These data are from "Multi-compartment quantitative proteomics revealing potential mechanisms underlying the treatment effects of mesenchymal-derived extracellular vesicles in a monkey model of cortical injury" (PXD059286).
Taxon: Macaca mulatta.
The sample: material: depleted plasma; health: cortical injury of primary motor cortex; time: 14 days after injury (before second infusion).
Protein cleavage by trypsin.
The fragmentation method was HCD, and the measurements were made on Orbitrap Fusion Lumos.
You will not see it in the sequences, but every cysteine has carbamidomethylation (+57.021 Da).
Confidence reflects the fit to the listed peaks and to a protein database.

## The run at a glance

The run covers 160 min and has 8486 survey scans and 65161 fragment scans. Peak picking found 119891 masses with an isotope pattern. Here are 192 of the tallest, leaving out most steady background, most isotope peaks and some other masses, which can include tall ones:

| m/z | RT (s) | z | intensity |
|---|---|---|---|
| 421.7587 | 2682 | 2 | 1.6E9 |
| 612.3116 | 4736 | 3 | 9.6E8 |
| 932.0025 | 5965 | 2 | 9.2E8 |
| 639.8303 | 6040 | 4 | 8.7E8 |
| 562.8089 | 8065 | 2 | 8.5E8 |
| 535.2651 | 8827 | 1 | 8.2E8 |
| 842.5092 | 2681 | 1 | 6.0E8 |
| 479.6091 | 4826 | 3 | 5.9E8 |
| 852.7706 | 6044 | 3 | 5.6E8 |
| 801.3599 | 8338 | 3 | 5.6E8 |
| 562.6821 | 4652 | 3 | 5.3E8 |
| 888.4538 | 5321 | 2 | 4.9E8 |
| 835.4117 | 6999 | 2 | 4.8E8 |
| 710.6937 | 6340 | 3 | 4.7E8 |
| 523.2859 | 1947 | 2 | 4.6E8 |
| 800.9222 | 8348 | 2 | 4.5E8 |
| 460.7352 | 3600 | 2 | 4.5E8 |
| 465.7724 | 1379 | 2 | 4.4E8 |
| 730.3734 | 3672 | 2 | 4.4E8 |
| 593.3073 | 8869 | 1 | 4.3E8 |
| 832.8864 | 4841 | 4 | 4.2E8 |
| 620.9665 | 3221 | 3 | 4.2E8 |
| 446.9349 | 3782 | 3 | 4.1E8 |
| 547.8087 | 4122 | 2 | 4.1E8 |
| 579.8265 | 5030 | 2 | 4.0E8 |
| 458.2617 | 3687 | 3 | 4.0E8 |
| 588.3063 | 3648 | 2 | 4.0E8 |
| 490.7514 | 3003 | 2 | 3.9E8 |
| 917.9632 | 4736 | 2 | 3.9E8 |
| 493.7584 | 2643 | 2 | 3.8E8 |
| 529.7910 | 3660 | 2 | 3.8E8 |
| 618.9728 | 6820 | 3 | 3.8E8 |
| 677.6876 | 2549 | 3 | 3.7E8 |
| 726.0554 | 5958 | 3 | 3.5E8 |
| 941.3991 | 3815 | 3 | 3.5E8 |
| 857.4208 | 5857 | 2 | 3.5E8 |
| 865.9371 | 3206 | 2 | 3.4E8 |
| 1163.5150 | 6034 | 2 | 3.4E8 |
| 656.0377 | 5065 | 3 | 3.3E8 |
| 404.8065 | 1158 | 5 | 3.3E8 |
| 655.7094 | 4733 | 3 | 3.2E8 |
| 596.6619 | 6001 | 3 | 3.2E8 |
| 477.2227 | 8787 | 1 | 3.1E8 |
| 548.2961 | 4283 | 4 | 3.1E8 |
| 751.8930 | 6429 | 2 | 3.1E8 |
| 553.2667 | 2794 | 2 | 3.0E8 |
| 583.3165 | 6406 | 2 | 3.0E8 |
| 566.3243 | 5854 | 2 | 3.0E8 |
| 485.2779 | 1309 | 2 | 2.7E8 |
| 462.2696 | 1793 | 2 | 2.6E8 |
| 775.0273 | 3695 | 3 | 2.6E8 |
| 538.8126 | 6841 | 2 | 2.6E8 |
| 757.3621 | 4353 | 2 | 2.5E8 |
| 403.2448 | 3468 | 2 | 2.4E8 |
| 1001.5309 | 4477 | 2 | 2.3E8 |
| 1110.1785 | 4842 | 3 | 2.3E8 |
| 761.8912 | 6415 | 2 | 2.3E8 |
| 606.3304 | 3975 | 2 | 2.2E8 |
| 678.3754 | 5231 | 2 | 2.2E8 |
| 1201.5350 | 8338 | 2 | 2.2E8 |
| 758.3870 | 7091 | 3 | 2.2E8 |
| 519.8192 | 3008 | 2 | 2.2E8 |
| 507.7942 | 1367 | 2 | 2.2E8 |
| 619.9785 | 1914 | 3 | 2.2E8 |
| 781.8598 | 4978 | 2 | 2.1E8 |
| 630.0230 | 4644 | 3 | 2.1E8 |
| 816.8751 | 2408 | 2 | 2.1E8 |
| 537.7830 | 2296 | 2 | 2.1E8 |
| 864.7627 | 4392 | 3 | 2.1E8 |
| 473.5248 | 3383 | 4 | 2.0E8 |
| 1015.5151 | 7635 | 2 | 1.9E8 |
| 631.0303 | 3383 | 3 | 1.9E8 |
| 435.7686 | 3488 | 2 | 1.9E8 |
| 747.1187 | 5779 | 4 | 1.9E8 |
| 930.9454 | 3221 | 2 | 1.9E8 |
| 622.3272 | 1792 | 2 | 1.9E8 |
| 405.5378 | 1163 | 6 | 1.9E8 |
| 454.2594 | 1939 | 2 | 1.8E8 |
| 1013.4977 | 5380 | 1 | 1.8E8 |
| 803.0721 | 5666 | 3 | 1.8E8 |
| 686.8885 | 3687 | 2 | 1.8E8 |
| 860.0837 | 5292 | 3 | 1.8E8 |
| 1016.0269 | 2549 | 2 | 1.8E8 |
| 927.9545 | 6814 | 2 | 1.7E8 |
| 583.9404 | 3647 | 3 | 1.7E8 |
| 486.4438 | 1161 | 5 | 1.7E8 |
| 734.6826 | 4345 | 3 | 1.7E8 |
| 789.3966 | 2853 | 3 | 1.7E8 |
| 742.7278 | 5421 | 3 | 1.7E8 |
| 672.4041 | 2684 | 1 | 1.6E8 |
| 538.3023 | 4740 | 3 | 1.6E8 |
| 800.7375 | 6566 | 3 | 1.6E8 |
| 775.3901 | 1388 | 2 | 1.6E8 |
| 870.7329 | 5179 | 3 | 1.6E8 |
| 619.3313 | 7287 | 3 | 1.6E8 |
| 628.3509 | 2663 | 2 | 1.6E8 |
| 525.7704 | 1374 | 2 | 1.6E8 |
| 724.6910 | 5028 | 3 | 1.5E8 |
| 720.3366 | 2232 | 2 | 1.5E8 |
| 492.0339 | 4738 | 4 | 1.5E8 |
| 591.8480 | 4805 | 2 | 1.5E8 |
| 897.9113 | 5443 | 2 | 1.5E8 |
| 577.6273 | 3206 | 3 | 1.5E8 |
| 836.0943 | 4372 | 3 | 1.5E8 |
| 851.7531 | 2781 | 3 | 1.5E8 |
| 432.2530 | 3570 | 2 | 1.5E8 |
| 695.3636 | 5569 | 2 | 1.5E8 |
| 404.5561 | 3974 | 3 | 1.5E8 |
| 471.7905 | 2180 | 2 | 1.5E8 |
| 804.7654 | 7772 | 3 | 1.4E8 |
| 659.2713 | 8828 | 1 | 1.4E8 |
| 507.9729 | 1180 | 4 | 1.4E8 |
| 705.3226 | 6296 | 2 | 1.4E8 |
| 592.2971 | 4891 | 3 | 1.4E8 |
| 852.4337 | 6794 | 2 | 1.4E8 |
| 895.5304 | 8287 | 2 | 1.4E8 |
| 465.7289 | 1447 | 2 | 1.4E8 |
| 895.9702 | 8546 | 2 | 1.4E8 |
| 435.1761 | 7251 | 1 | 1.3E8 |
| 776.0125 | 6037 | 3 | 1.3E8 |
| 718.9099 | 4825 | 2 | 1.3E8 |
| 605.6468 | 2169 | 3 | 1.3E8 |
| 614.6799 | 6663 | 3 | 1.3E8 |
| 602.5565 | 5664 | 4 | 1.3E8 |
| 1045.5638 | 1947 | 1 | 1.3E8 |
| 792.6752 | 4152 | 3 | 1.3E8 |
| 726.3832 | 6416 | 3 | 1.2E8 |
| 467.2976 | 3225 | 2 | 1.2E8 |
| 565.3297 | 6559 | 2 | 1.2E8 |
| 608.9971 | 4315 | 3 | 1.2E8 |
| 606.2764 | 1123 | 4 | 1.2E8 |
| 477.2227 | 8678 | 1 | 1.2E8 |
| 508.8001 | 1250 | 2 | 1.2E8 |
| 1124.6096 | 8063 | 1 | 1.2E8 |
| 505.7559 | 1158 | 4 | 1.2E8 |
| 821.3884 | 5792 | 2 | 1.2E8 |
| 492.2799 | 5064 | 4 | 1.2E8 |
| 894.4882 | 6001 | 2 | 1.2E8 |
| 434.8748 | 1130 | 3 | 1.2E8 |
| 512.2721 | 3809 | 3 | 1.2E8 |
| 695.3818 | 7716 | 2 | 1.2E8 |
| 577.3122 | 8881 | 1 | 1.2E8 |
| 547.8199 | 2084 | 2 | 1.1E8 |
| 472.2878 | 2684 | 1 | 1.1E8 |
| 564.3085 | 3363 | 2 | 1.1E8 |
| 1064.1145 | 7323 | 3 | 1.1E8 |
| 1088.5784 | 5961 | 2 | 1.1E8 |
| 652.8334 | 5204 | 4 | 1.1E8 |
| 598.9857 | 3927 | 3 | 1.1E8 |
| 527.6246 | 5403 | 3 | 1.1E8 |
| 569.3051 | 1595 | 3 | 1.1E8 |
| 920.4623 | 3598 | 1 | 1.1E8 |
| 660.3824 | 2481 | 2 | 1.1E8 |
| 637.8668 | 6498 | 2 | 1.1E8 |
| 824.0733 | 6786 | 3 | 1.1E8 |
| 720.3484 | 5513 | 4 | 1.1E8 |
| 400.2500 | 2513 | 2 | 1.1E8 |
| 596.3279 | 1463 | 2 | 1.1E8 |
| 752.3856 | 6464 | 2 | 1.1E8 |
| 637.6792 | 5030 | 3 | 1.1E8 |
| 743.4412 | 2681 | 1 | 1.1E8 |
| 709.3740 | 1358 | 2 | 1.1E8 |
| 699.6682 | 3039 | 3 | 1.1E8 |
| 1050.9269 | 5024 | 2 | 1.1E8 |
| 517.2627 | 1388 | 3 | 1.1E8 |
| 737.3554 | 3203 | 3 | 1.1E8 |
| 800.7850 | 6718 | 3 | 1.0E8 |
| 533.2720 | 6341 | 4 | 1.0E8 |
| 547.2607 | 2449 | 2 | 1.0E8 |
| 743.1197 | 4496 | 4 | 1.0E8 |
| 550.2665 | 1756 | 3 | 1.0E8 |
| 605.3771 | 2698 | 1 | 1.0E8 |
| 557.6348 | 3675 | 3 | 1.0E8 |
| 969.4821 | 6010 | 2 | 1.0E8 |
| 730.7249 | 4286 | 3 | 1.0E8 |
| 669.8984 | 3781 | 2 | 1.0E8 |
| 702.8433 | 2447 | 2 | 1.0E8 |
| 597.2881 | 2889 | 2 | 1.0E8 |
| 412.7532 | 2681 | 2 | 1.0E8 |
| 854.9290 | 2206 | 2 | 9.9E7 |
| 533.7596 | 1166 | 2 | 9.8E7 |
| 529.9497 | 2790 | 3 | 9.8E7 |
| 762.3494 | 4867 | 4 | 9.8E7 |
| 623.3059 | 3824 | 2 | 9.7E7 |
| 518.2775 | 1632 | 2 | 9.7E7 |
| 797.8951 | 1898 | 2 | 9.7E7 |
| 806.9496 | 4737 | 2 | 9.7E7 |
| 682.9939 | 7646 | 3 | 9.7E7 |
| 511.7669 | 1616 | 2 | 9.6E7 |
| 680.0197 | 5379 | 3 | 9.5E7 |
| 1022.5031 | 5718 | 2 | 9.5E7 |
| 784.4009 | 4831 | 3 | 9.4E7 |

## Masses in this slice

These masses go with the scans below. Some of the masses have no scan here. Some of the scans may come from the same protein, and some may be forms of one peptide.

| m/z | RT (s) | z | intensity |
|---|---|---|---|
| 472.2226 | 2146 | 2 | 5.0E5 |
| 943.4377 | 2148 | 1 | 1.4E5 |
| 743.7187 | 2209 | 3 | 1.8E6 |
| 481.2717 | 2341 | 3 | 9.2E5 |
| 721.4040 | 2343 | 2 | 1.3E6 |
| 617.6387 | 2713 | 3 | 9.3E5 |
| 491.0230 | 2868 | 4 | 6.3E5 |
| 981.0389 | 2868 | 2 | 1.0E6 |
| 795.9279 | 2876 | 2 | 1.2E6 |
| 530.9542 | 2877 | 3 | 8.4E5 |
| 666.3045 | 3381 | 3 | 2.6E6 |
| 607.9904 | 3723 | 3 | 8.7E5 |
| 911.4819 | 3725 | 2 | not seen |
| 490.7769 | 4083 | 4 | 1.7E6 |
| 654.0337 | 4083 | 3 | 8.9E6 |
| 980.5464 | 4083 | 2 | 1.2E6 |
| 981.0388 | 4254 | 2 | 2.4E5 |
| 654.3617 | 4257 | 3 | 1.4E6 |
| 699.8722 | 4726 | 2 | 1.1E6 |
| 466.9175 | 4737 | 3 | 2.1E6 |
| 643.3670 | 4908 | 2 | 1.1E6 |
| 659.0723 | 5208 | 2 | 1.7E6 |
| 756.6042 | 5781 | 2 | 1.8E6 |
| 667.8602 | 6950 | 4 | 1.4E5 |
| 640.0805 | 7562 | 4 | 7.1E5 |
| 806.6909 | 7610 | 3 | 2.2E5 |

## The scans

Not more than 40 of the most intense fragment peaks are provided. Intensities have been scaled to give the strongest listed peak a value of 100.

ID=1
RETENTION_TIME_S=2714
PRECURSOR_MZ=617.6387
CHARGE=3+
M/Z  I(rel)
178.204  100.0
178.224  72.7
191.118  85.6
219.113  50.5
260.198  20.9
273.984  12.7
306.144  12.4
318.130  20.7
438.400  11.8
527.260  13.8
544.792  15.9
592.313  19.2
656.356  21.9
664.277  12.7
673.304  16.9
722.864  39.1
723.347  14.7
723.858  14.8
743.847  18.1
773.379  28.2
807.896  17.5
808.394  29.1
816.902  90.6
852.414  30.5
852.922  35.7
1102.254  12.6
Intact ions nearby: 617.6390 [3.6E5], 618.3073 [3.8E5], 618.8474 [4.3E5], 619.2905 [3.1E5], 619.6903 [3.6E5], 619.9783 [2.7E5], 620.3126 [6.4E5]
What each peak is:
- y2 +LK, 260.198
- y5 +CHV, 656.356
- y11^2+, 722.864
- y12^2+ +T, 773.379
- y13^2+ +S, 816.902
- y14^2+ +A, 852.414
- b2 +FA, 219.113
- b3 +S, 306.144
- y13-H2O^2+, 807.896
- y13-NH3^2+, 808.394
- a2, 191.118
- y14^2+ isotope, 852.922
Likeliest peptide: FASTFDKNFHCHVLK [fairly confident]
Protein: Serpin family A member 10 (SERPINA10, F7F6Y0)

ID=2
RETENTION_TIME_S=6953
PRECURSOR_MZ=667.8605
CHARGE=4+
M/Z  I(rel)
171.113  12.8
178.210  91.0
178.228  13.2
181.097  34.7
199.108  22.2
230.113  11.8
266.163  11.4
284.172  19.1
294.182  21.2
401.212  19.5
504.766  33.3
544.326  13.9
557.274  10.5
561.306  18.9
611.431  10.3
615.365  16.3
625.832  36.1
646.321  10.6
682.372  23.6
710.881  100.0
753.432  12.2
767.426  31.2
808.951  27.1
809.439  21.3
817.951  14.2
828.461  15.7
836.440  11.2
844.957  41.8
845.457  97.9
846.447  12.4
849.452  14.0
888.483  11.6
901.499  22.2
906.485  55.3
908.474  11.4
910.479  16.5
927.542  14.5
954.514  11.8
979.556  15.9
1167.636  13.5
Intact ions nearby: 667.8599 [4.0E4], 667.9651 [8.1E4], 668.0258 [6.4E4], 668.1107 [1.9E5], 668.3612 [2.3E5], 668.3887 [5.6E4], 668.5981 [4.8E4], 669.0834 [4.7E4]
What each peak is:
- y2 +HK, 284.172
- y4 +FI, 544.326
- y5 +A, 615.365
- y8 +GSF, 906.485
- b2 +GL, 171.113
- b9^2+, 504.766
- b10^2+ +L, 561.306
- b11^2+ +E, 625.832
- b12^2+ +L, 682.372
- b13^2+ +G, 710.881
- b14^2+ +L, 767.426
- b15^2+ +T, 817.951
- b17^2+ +QG, 910.479
- y2-H2O, 266.163
- y8-H2O, 888.483
- b15-H2O^2+, 808.951
- b15-NH3^2+, 809.439
- internal-TQ, 230.113
Likeliest peptide: GLRETLSHNLELGLTQGSFAFIHK [confident]
Protein: Serpin family A member 10 (SERPINA10, F7F6Y0)

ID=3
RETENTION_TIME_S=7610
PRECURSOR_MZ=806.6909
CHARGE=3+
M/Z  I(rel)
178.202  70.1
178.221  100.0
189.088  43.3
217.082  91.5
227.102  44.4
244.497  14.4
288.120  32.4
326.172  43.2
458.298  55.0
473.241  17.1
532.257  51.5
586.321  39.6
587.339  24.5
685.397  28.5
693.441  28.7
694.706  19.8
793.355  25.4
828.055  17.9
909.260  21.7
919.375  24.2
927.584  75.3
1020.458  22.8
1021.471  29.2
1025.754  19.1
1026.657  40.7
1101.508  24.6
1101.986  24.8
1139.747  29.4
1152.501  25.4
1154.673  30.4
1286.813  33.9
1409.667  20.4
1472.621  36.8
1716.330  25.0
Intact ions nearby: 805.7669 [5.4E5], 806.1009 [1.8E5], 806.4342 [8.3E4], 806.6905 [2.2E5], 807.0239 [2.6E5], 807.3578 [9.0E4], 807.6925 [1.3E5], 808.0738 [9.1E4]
What each peak is: no ion series assigned
Likeliest peptide: no reliable match

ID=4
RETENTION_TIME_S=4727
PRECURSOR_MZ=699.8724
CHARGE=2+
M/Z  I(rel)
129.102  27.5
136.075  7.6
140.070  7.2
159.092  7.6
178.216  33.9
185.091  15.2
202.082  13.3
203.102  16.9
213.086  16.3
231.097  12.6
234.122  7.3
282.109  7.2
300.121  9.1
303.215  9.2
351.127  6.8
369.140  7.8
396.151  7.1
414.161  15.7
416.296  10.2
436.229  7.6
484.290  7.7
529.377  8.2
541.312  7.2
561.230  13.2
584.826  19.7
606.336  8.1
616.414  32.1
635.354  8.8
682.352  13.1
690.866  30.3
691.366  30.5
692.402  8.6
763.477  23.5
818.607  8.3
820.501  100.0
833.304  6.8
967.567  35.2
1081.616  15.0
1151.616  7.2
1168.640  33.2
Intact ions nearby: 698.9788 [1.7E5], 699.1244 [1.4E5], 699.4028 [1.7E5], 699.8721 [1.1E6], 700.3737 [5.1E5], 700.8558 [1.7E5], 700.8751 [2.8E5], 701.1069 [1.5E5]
What each peak is:
- y2 +RK, 303.215
- y3 +L, 416.296
- y4 +L, 529.377
- y5 +S, 616.414
- y6 +F, 763.477
- y7 +G, 820.501
- y8 +F, 967.567
- y8^2+, 484.290
- y9 +N, 1081.616
- y9^2+, 541.312
- y10 +S, 1168.640
- y10^2+, 584.826
- y11^2+ +T, 635.354
- b2 +ET, 231.097
- y1-H2O, 129.102
- y10-NH3, 1151.616
- b2-H2O, 213.086
- b3-H2O, 300.121
- b4-H2O, 414.161
- b5-H2O, 561.230
- a2, 203.102
- precursor-H2O^2+, 690.866
- precursor-NH3^2+, 691.366
- internal-SN, 202.082
Likeliest peptide: ETSNFGFSLLRK [confident]
Protein: Serpin family A member 10 (SERPINA10, F7F6Y0)

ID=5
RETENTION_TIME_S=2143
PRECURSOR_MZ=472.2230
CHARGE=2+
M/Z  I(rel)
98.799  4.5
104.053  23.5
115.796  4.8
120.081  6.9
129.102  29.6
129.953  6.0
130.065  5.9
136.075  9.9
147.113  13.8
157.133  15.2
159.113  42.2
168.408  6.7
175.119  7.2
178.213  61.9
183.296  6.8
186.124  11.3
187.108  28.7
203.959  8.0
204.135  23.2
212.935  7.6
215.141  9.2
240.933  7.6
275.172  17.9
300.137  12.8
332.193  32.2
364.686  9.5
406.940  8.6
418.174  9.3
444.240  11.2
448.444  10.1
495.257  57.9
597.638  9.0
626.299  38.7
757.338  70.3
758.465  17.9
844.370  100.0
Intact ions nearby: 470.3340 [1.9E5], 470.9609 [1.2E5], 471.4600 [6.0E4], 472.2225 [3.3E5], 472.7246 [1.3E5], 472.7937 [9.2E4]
What each peak is:
- y1 +K, 147.113
- y2 +G, 204.135
- y3 +A, 275.172
- y4 +G, 332.193
- y5 +Y, 495.257
- y6 +M, 626.299
- y7 +M, 757.338
- y8 +S, 844.370
- b2 +VS, 187.108
- y1-H2O, 129.102
- y2-H2O, 186.124
- b3-H2O, 300.137
- a2, 159.113
- Imm-M, 104.053
- Imm-Y, 136.075
Likeliest peptide: VSMMYGAGK [confident]
Protein: Serpin family A member 10 (SERPINA10, F7F6Y0)

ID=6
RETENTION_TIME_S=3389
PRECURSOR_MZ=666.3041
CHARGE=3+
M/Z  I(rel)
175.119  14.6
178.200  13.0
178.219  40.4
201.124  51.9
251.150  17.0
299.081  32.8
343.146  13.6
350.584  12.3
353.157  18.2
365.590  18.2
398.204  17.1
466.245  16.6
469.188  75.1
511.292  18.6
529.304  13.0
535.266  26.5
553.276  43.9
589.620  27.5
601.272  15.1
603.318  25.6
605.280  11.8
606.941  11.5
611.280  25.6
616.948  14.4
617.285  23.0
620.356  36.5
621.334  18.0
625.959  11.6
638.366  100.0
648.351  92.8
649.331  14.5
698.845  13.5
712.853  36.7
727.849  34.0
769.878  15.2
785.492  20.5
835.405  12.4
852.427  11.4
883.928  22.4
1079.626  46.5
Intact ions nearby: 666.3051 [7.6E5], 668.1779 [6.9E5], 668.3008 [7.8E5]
What each peak is: no ion series assigned
Likeliest peptide: none found

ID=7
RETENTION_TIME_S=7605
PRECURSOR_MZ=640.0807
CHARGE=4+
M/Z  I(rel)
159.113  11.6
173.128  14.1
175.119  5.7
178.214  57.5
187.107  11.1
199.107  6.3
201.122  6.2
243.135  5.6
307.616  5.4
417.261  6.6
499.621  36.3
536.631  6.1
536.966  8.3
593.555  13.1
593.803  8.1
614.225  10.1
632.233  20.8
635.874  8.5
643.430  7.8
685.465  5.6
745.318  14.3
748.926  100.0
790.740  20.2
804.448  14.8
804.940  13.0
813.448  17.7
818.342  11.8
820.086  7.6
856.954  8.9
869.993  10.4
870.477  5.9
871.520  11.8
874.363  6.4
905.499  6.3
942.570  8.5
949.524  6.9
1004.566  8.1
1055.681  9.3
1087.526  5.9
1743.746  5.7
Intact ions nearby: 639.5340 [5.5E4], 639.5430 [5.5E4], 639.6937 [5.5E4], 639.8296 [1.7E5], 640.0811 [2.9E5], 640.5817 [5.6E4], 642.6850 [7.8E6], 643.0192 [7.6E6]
What each peak is: no ion series assigned
Likeliest peptide: none found

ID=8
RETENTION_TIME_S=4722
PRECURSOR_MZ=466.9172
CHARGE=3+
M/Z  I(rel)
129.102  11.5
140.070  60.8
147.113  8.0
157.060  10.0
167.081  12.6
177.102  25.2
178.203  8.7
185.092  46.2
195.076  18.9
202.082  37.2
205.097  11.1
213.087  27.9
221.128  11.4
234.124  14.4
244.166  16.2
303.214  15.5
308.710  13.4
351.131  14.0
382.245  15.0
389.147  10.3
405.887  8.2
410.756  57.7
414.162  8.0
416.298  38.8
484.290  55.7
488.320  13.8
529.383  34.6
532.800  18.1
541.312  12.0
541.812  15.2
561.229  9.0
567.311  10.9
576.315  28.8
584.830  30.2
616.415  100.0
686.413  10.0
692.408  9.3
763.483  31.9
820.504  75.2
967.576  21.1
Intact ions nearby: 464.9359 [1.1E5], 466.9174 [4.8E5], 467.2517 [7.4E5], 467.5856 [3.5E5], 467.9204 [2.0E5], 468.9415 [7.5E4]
Same neutral mass as scan 4, in a different charge state and at about the same time. Recurring here: scan 4's y4, y5, y6, y7, y8, y8^2+, y9^2+ and y10^2+.
What each peak is:
- y1 +K, 147.113
- y2 +R, 303.214
- y3 +L, 416.298
- y4 +L, 529.383
- y5 +S, 616.415
- y5^2+, 308.710
- y6 +F, 763.483
- y6^2+, 382.245
- y7 +G, 820.504
- y7^2+, 410.756
- y8 +F, 967.576
- y8^2+, 484.290
- y9^2+ +N, 541.312
- y10^2+ +S, 584.830
- y1-H2O, 129.102
- y9-NH3^2+, 532.800
- y10-NH3^2+, 576.315
- b2-H2O, 213.087
- b4-H2O, 414.162
- b5-H2O, 561.229
- internal-FG-CO, 177.102
- internal-SN, 202.082
- internal-FG, 205.097
- y9^2+ isotope, 541.812
Likeliest peptide: ETSNFGFSLLRK [confident]
Protein: Serpin family A member 10 (SERPINA10, F7F6Y0)

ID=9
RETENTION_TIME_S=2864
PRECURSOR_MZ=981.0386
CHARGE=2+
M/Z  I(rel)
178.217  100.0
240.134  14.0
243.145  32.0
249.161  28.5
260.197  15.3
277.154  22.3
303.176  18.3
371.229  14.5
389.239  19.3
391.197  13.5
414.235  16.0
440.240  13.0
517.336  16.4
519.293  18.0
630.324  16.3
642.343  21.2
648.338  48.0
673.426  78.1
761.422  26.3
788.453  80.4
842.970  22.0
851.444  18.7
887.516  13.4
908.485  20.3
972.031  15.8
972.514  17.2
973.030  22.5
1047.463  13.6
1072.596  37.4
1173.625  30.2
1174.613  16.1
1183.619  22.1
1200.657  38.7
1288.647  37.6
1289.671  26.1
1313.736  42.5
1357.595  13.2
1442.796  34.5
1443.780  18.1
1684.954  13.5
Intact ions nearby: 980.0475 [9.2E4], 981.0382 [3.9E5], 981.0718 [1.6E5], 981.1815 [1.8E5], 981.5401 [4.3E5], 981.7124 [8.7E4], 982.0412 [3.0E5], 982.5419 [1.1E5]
What each peak is:
- y2 +IK, 260.197
- y3 +E, 389.239
- y4 +K, 517.336
- y6 +GV, 673.426
- y7 +N[Deamidated], 788.453
- y8 +V, 887.516
- y10 +NA, 1072.596
- y11 +Q, 1200.657
- y12 +I, 1313.736
- y13 +E, 1442.796
- y15^2+ +NK, 842.970
- b2 +YL, 277.154
- b3 +N, 391.197
- b4 +K, 519.293
- b5 +E, 648.338
- b6 +I, 761.422
- b10, 1173.625
- b11 +N[Deamidated], 1288.647
- b15^2+, 851.444
- y3-H2O, 371.229
- y11-NH3, 1183.619
- b5-H2O, 630.324
- a2, 249.161
- precursor-H2O^2+, 972.031
- precursor-NH3^2+, 972.514
- internal-NK, 243.145
- internal-GVKE, 414.235
Likeliest peptide: YLNKEIQNAVN[Deamidated]GVKEIK [confident]
Protein: Clusterin (CLU, A0A5F7ZJ02)

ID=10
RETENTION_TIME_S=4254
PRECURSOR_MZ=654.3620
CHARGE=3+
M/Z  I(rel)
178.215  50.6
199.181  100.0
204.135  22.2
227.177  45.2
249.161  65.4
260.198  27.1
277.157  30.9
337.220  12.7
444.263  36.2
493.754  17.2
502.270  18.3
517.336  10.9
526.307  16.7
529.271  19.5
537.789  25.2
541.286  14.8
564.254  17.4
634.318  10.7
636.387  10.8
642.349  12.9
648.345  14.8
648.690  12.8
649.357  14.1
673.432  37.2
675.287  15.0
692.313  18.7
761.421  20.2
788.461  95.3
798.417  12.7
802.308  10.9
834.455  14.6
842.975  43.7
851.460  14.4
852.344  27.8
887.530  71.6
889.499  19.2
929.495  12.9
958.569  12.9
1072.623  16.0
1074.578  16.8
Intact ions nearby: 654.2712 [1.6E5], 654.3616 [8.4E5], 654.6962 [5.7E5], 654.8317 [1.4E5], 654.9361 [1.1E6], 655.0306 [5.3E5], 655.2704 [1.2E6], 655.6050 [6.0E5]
The same neutral mass as scan 9, in a different charge state, but 23 min later. Recurring here: that scan's b6, b15^2+, y2, y4, y6, y7, y8 and y15^2+.
What each peak is:
- y2 +IK, 260.198
- y4 +KE, 517.336
- y6 +GV, 673.432
- y6^2+, 337.220
- y7 +N[Deamidated], 788.461
- y8 +V, 887.530
- y8^2+, 444.263
- y9 +A, 958.569
- y10 +N, 1072.623
- y15^2+, 842.975
- b2 +YL, 277.157
- b5 +NKE, 648.345
- b6 +I, 761.421
- b7 +Q, 889.499
- b8^2+ +N, 502.270
- b9 +A, 1074.578
- b9^2+, 537.789
- b15^2+, 851.460
- y15-NH3^2+, 834.455
- b8-NH3^2+, 493.754
- b9-NH3^2+, 529.271
- a2, 249.161
- precursor-NH3^3+, 648.690
Likeliest peptide: YLNKEIQNAVN[Deamidated]GVKEIK [confident]
Protein: Clusterin (CLU, A0A5F7ZJ02)

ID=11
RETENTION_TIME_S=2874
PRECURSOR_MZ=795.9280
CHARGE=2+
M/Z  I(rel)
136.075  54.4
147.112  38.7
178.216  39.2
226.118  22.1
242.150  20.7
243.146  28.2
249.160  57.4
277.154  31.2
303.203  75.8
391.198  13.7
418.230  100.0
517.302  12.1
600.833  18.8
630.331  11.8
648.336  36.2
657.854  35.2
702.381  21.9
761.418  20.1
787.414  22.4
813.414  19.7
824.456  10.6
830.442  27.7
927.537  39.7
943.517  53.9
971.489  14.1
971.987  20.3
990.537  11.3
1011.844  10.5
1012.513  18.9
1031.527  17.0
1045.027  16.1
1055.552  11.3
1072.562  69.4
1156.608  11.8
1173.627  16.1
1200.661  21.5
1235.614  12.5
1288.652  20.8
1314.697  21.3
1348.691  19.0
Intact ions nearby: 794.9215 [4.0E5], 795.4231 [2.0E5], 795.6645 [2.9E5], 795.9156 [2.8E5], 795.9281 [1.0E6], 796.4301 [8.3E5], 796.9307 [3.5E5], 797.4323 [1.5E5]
Relative to scan 9, this peptide measures about 370.22 Da lighter. Shared peaks include scan 9's b2, b3, b5, b6, b10 and b11. Moved by the same mass: that scan's y4 to 147.112 (y1 here), y6 to 303.203 (y3 here), y7 to 418.230 (y4 here), y8 to 517.302 (y5 here), y10 to 702.381 (y7 here).
What each peak is:
- y1 +K, 147.112
- y3 +GV, 303.203
- y4 +N[Deamidated], 418.230
- y5 +V, 517.302
- y7 +NA, 702.381
- y8 +Q, 830.442
- y9 +I, 943.517
- y10 +E, 1072.562
- y11 +K, 1200.661
- y11^2+, 600.833
- y12 +N, 1314.697
- y12^2+, 657.854
- b2 +YL, 277.154
- b3 +N, 391.198
- b5 +KE, 648.336
- b6 +I, 761.418
- b10, 1173.627
- b11 +N[Deamidated], 1288.652
- y8-NH3, 813.414
- b5-H2O, 630.331
- b10-NH3, 1156.608
- a2, 249.160
- precursor-NH3^2+, 787.414
- internal-IQ, 242.150
- internal-NK, 243.146
- Imm-Y, 136.075
Likeliest peptide: YLNKEIQNAVN[Deamidated]GVK [confident]
Protein: Clusterin (CLU, A0A5F7ZJ02)

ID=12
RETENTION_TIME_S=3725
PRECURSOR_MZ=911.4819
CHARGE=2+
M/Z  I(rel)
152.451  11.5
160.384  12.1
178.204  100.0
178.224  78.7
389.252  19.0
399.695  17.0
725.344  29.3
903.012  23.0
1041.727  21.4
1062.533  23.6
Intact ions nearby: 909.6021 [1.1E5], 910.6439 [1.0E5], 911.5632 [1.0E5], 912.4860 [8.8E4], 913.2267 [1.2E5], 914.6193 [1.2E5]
What each peak is:
- y8, 1062.533
- b3 +FKL, 389.252
- b11^2+, 725.344
Likeliest peptide: FKLDQKYEMHELLK [tentative]
Protein: Serpin family A member 10 (SERPINA10, F7F6Y0), if the peptide is right

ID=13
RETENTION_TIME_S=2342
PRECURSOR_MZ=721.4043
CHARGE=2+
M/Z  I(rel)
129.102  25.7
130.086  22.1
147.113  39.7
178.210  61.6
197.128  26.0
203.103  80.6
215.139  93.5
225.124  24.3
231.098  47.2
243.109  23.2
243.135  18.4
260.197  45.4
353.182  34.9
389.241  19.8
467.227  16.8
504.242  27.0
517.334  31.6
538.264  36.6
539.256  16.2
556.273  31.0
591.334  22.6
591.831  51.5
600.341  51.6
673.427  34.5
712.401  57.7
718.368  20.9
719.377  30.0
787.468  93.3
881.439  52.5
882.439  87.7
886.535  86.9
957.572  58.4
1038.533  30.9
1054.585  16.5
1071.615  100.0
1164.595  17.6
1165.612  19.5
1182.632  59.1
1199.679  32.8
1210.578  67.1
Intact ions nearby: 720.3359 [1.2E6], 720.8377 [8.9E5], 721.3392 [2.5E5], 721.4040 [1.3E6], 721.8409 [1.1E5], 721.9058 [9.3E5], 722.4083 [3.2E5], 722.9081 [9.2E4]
Relative to scan 9, this peptide measures about 519.27 Da lighter. Recurring here: that scan's y2, y3, y4 and y6.
What each peak is:
- y1 +K, 147.113
- y2 +I, 260.197
- y3 +E, 389.241
- y4 +K, 517.334
- y6 +GV, 673.427
- y7 +N, 787.468
- y8 +V, 886.535
- y9 +A, 957.572
- y10 +N, 1071.615
- y11 +Q, 1199.679
- y11^2+, 600.341
- b2 +EI, 243.135
- b5 +QNA, 556.273
- y1-H2O, 129.102
- y1-NH3, 130.086
- y10-NH3, 1054.585
- y11-H2O^2+, 591.334
- y11-NH3^2+, 591.831
- b2-H2O, 225.124
- b3-H2O, 353.182
- b4-H2O, 467.227
- b5-H2O, 538.264
- b11-H2O, 1164.595
- a2, 215.139
- precursor-H2O^2+, 712.401
- internal-QN, 243.109
Likeliest peptide: EIQNAVNGVKEIK [confident]
Protein: Clusterin (CLU, A0A5F7ZJ02)

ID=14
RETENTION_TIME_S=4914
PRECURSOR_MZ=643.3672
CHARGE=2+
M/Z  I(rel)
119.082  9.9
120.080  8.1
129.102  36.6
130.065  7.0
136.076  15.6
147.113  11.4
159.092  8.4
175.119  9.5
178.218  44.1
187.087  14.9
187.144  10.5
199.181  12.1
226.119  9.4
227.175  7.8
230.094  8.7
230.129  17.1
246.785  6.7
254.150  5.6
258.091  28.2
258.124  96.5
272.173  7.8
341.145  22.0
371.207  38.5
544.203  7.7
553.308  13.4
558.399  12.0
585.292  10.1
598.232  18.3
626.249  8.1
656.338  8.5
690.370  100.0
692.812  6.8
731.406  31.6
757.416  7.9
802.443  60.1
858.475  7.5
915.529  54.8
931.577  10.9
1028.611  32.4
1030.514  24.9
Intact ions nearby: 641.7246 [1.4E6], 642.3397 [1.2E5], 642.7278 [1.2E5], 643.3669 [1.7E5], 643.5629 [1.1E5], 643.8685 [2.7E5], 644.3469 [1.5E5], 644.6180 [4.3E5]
What each peak is:
- y1 +K, 147.113
- y7, 731.406
- y8 +A, 802.443
- y9 +I, 915.529
- y10 +L, 1028.611
- b2 +AW, 258.124
- b3 +L, 371.207
- y1-H2O, 129.102
- a2, 230.129
- internal-LI-CO, 199.181
- internal-LI, 227.175
- Imm-W, 159.092
Likeliest peptide: AWLIASGQQLAK [fairly confident]
Protein: Serpin family A member 10 (SERPINA10, F7F6Y0)

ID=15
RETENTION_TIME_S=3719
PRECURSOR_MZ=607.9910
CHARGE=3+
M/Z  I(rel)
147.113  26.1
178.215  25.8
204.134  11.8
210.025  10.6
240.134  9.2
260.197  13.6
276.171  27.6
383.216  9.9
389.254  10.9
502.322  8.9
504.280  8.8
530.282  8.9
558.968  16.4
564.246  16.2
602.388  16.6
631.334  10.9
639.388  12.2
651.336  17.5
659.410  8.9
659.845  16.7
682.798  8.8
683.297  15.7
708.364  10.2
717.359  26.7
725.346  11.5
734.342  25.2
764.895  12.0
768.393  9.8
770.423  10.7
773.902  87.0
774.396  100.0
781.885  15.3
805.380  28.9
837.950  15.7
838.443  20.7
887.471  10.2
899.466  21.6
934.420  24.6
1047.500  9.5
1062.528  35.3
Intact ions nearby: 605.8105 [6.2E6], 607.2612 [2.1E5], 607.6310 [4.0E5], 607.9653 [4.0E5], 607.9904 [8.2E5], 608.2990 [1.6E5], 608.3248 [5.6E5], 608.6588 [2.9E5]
What each peak is:
- y1 +K, 147.113
- y2 +L, 260.197
- y4 +EL, 502.322
- y5 +H, 639.388
- y6 +M, 770.423
- y7 +E, 899.466
- y8 +Y, 1062.528
- y10^2+ +QK, 659.845
- y11^2+ +D, 717.359
- y12^2+ +L, 773.902
- y13^2+ +K, 837.950
- y13^3+, 558.968
- b2 +FK, 276.171
- b3 +L, 389.254
- b4 +D, 504.280
- b11^2+, 725.346
- b12^2+ +L, 781.885
- y10-NH3^2+, 651.336
- y12-H2O^2+, 764.895
Likeliest peptide: FKLDQKYEMHELLK [confident]
Protein: Serpin family A member 10 (SERPINA10, F7F6Y0)

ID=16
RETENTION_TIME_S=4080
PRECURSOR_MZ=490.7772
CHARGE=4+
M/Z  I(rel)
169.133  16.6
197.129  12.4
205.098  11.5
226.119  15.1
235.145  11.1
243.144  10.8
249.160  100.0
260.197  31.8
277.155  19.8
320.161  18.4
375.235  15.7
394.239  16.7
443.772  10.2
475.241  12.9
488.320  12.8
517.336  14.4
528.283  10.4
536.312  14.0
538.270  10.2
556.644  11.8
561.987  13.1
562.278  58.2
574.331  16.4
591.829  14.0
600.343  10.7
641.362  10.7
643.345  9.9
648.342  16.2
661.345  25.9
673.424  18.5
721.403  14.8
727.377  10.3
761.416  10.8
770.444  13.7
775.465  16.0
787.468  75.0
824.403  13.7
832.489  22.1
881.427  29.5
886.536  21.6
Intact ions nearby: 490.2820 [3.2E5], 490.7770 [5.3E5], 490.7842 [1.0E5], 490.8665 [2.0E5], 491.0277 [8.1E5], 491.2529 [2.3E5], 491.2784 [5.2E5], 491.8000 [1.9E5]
Compared with scan 9, the neutral mass is about 0.98 Da lighter. Shared peaks include that scan's b2, b5, b6, y2, y4 and y6. Shifted by that mass: that scan's y7 to 787.468, y8 to 886.536.
What each peak is:
- y2 +IK, 260.197
- y4 +KE, 517.336
- y6 +GV, 673.424
- y7 +N, 787.468
- y7^2+, 394.239
- y8 +V, 886.536
- y8^2+, 443.772
- y10^2+ +NA, 536.312
- y11^2+ +Q, 600.343
- y13^2+ +EI, 721.403
- y15^3+ +NK, 561.987
- b2 +YL, 277.155
- b5 +NKE, 648.342
- b6 +I, 761.416
- y7-NH3, 770.444
- y11-NH3^2+, 591.829
- a2, 249.160
- internal-NK, 243.144
Likeliest peptide: YLNKEIQNAVNGVKEIK [confident]
Protein: Clusterin (CLU, A0A5F7ZJ02)
Another precursor seems to contribute: FGSSLITVR, 2+, precursor 490.28. Ions: b2 205.098, y3 375.235, y4 488.320, y7 775.465, y8 832.489

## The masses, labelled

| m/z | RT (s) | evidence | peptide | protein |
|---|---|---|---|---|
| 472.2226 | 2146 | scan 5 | VSMMYGAGK | SERPINA10 |
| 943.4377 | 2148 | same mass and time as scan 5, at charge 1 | VSMMYGAGK | SERPINA10 |
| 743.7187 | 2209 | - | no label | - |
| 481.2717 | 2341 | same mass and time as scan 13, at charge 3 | EIQNAVNGVKEIK | CLU |
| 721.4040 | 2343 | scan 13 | EIQNAVNGVKEIK | CLU |
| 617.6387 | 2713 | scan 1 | FASTFDKNFHCHVLK | SERPINA10 |
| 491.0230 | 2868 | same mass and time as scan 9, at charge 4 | YLNKEIQNAVN[Deamidated]GVKEIK | CLU |
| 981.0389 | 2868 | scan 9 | YLNKEIQNAVN[Deamidated]GVKEIK | CLU |
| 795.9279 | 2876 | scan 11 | YLNKEIQNAVN[Deamidated]GVK | CLU |
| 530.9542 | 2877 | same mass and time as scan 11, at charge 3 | YLNKEIQNAVN[Deamidated]GVK | CLU |
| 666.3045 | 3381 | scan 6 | no label | - |
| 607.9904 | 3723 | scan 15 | FKLDQKYEMHELLK | SERPINA10 |
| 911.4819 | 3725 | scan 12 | FKLDQKYEMHELLK (uncertain) | SERPINA10, if the peptide is right |
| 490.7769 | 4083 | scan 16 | YLNKEIQNAVNGVKEIK | CLU |
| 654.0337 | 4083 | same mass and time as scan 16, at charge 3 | YLNKEIQNAVNGVKEIK | CLU |
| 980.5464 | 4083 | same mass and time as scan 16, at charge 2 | YLNKEIQNAVNGVKEIK | CLU |
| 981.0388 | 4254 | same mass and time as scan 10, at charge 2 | YLNKEIQNAVN[Deamidated]GVKEIK | CLU |
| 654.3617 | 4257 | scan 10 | YLNKEIQNAVN[Deamidated]GVKEIK | CLU |
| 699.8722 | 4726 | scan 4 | ETSNFGFSLLRK | SERPINA10 |
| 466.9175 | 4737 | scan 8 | ETSNFGFSLLRK | SERPINA10 |
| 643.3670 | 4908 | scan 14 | AWLIASGQQLAK | SERPINA10 |
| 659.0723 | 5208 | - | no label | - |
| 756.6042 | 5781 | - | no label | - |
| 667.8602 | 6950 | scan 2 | GLRETLSHNLELGLTQGSFAFIHK | SERPINA10 |
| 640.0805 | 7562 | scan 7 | no label | - |
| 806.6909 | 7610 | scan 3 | no label | - |

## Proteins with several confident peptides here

- Scans 1, 2, 4, 5, 8, 14 and 15: 6 peptides of Serpin family A member 10 (SERPINA10, F7F6Y0). These scans cover residues 65-88, 146-169, 265-288 and 339-352 of its 443 residues. Scan 12 may belong here too.
- Scans 9, 10, 11, 13 and 16: 3 peptides of Clusterin (CLU, A0A5F7ZJ02). These scans cover residues 81-97 of its 489 residues.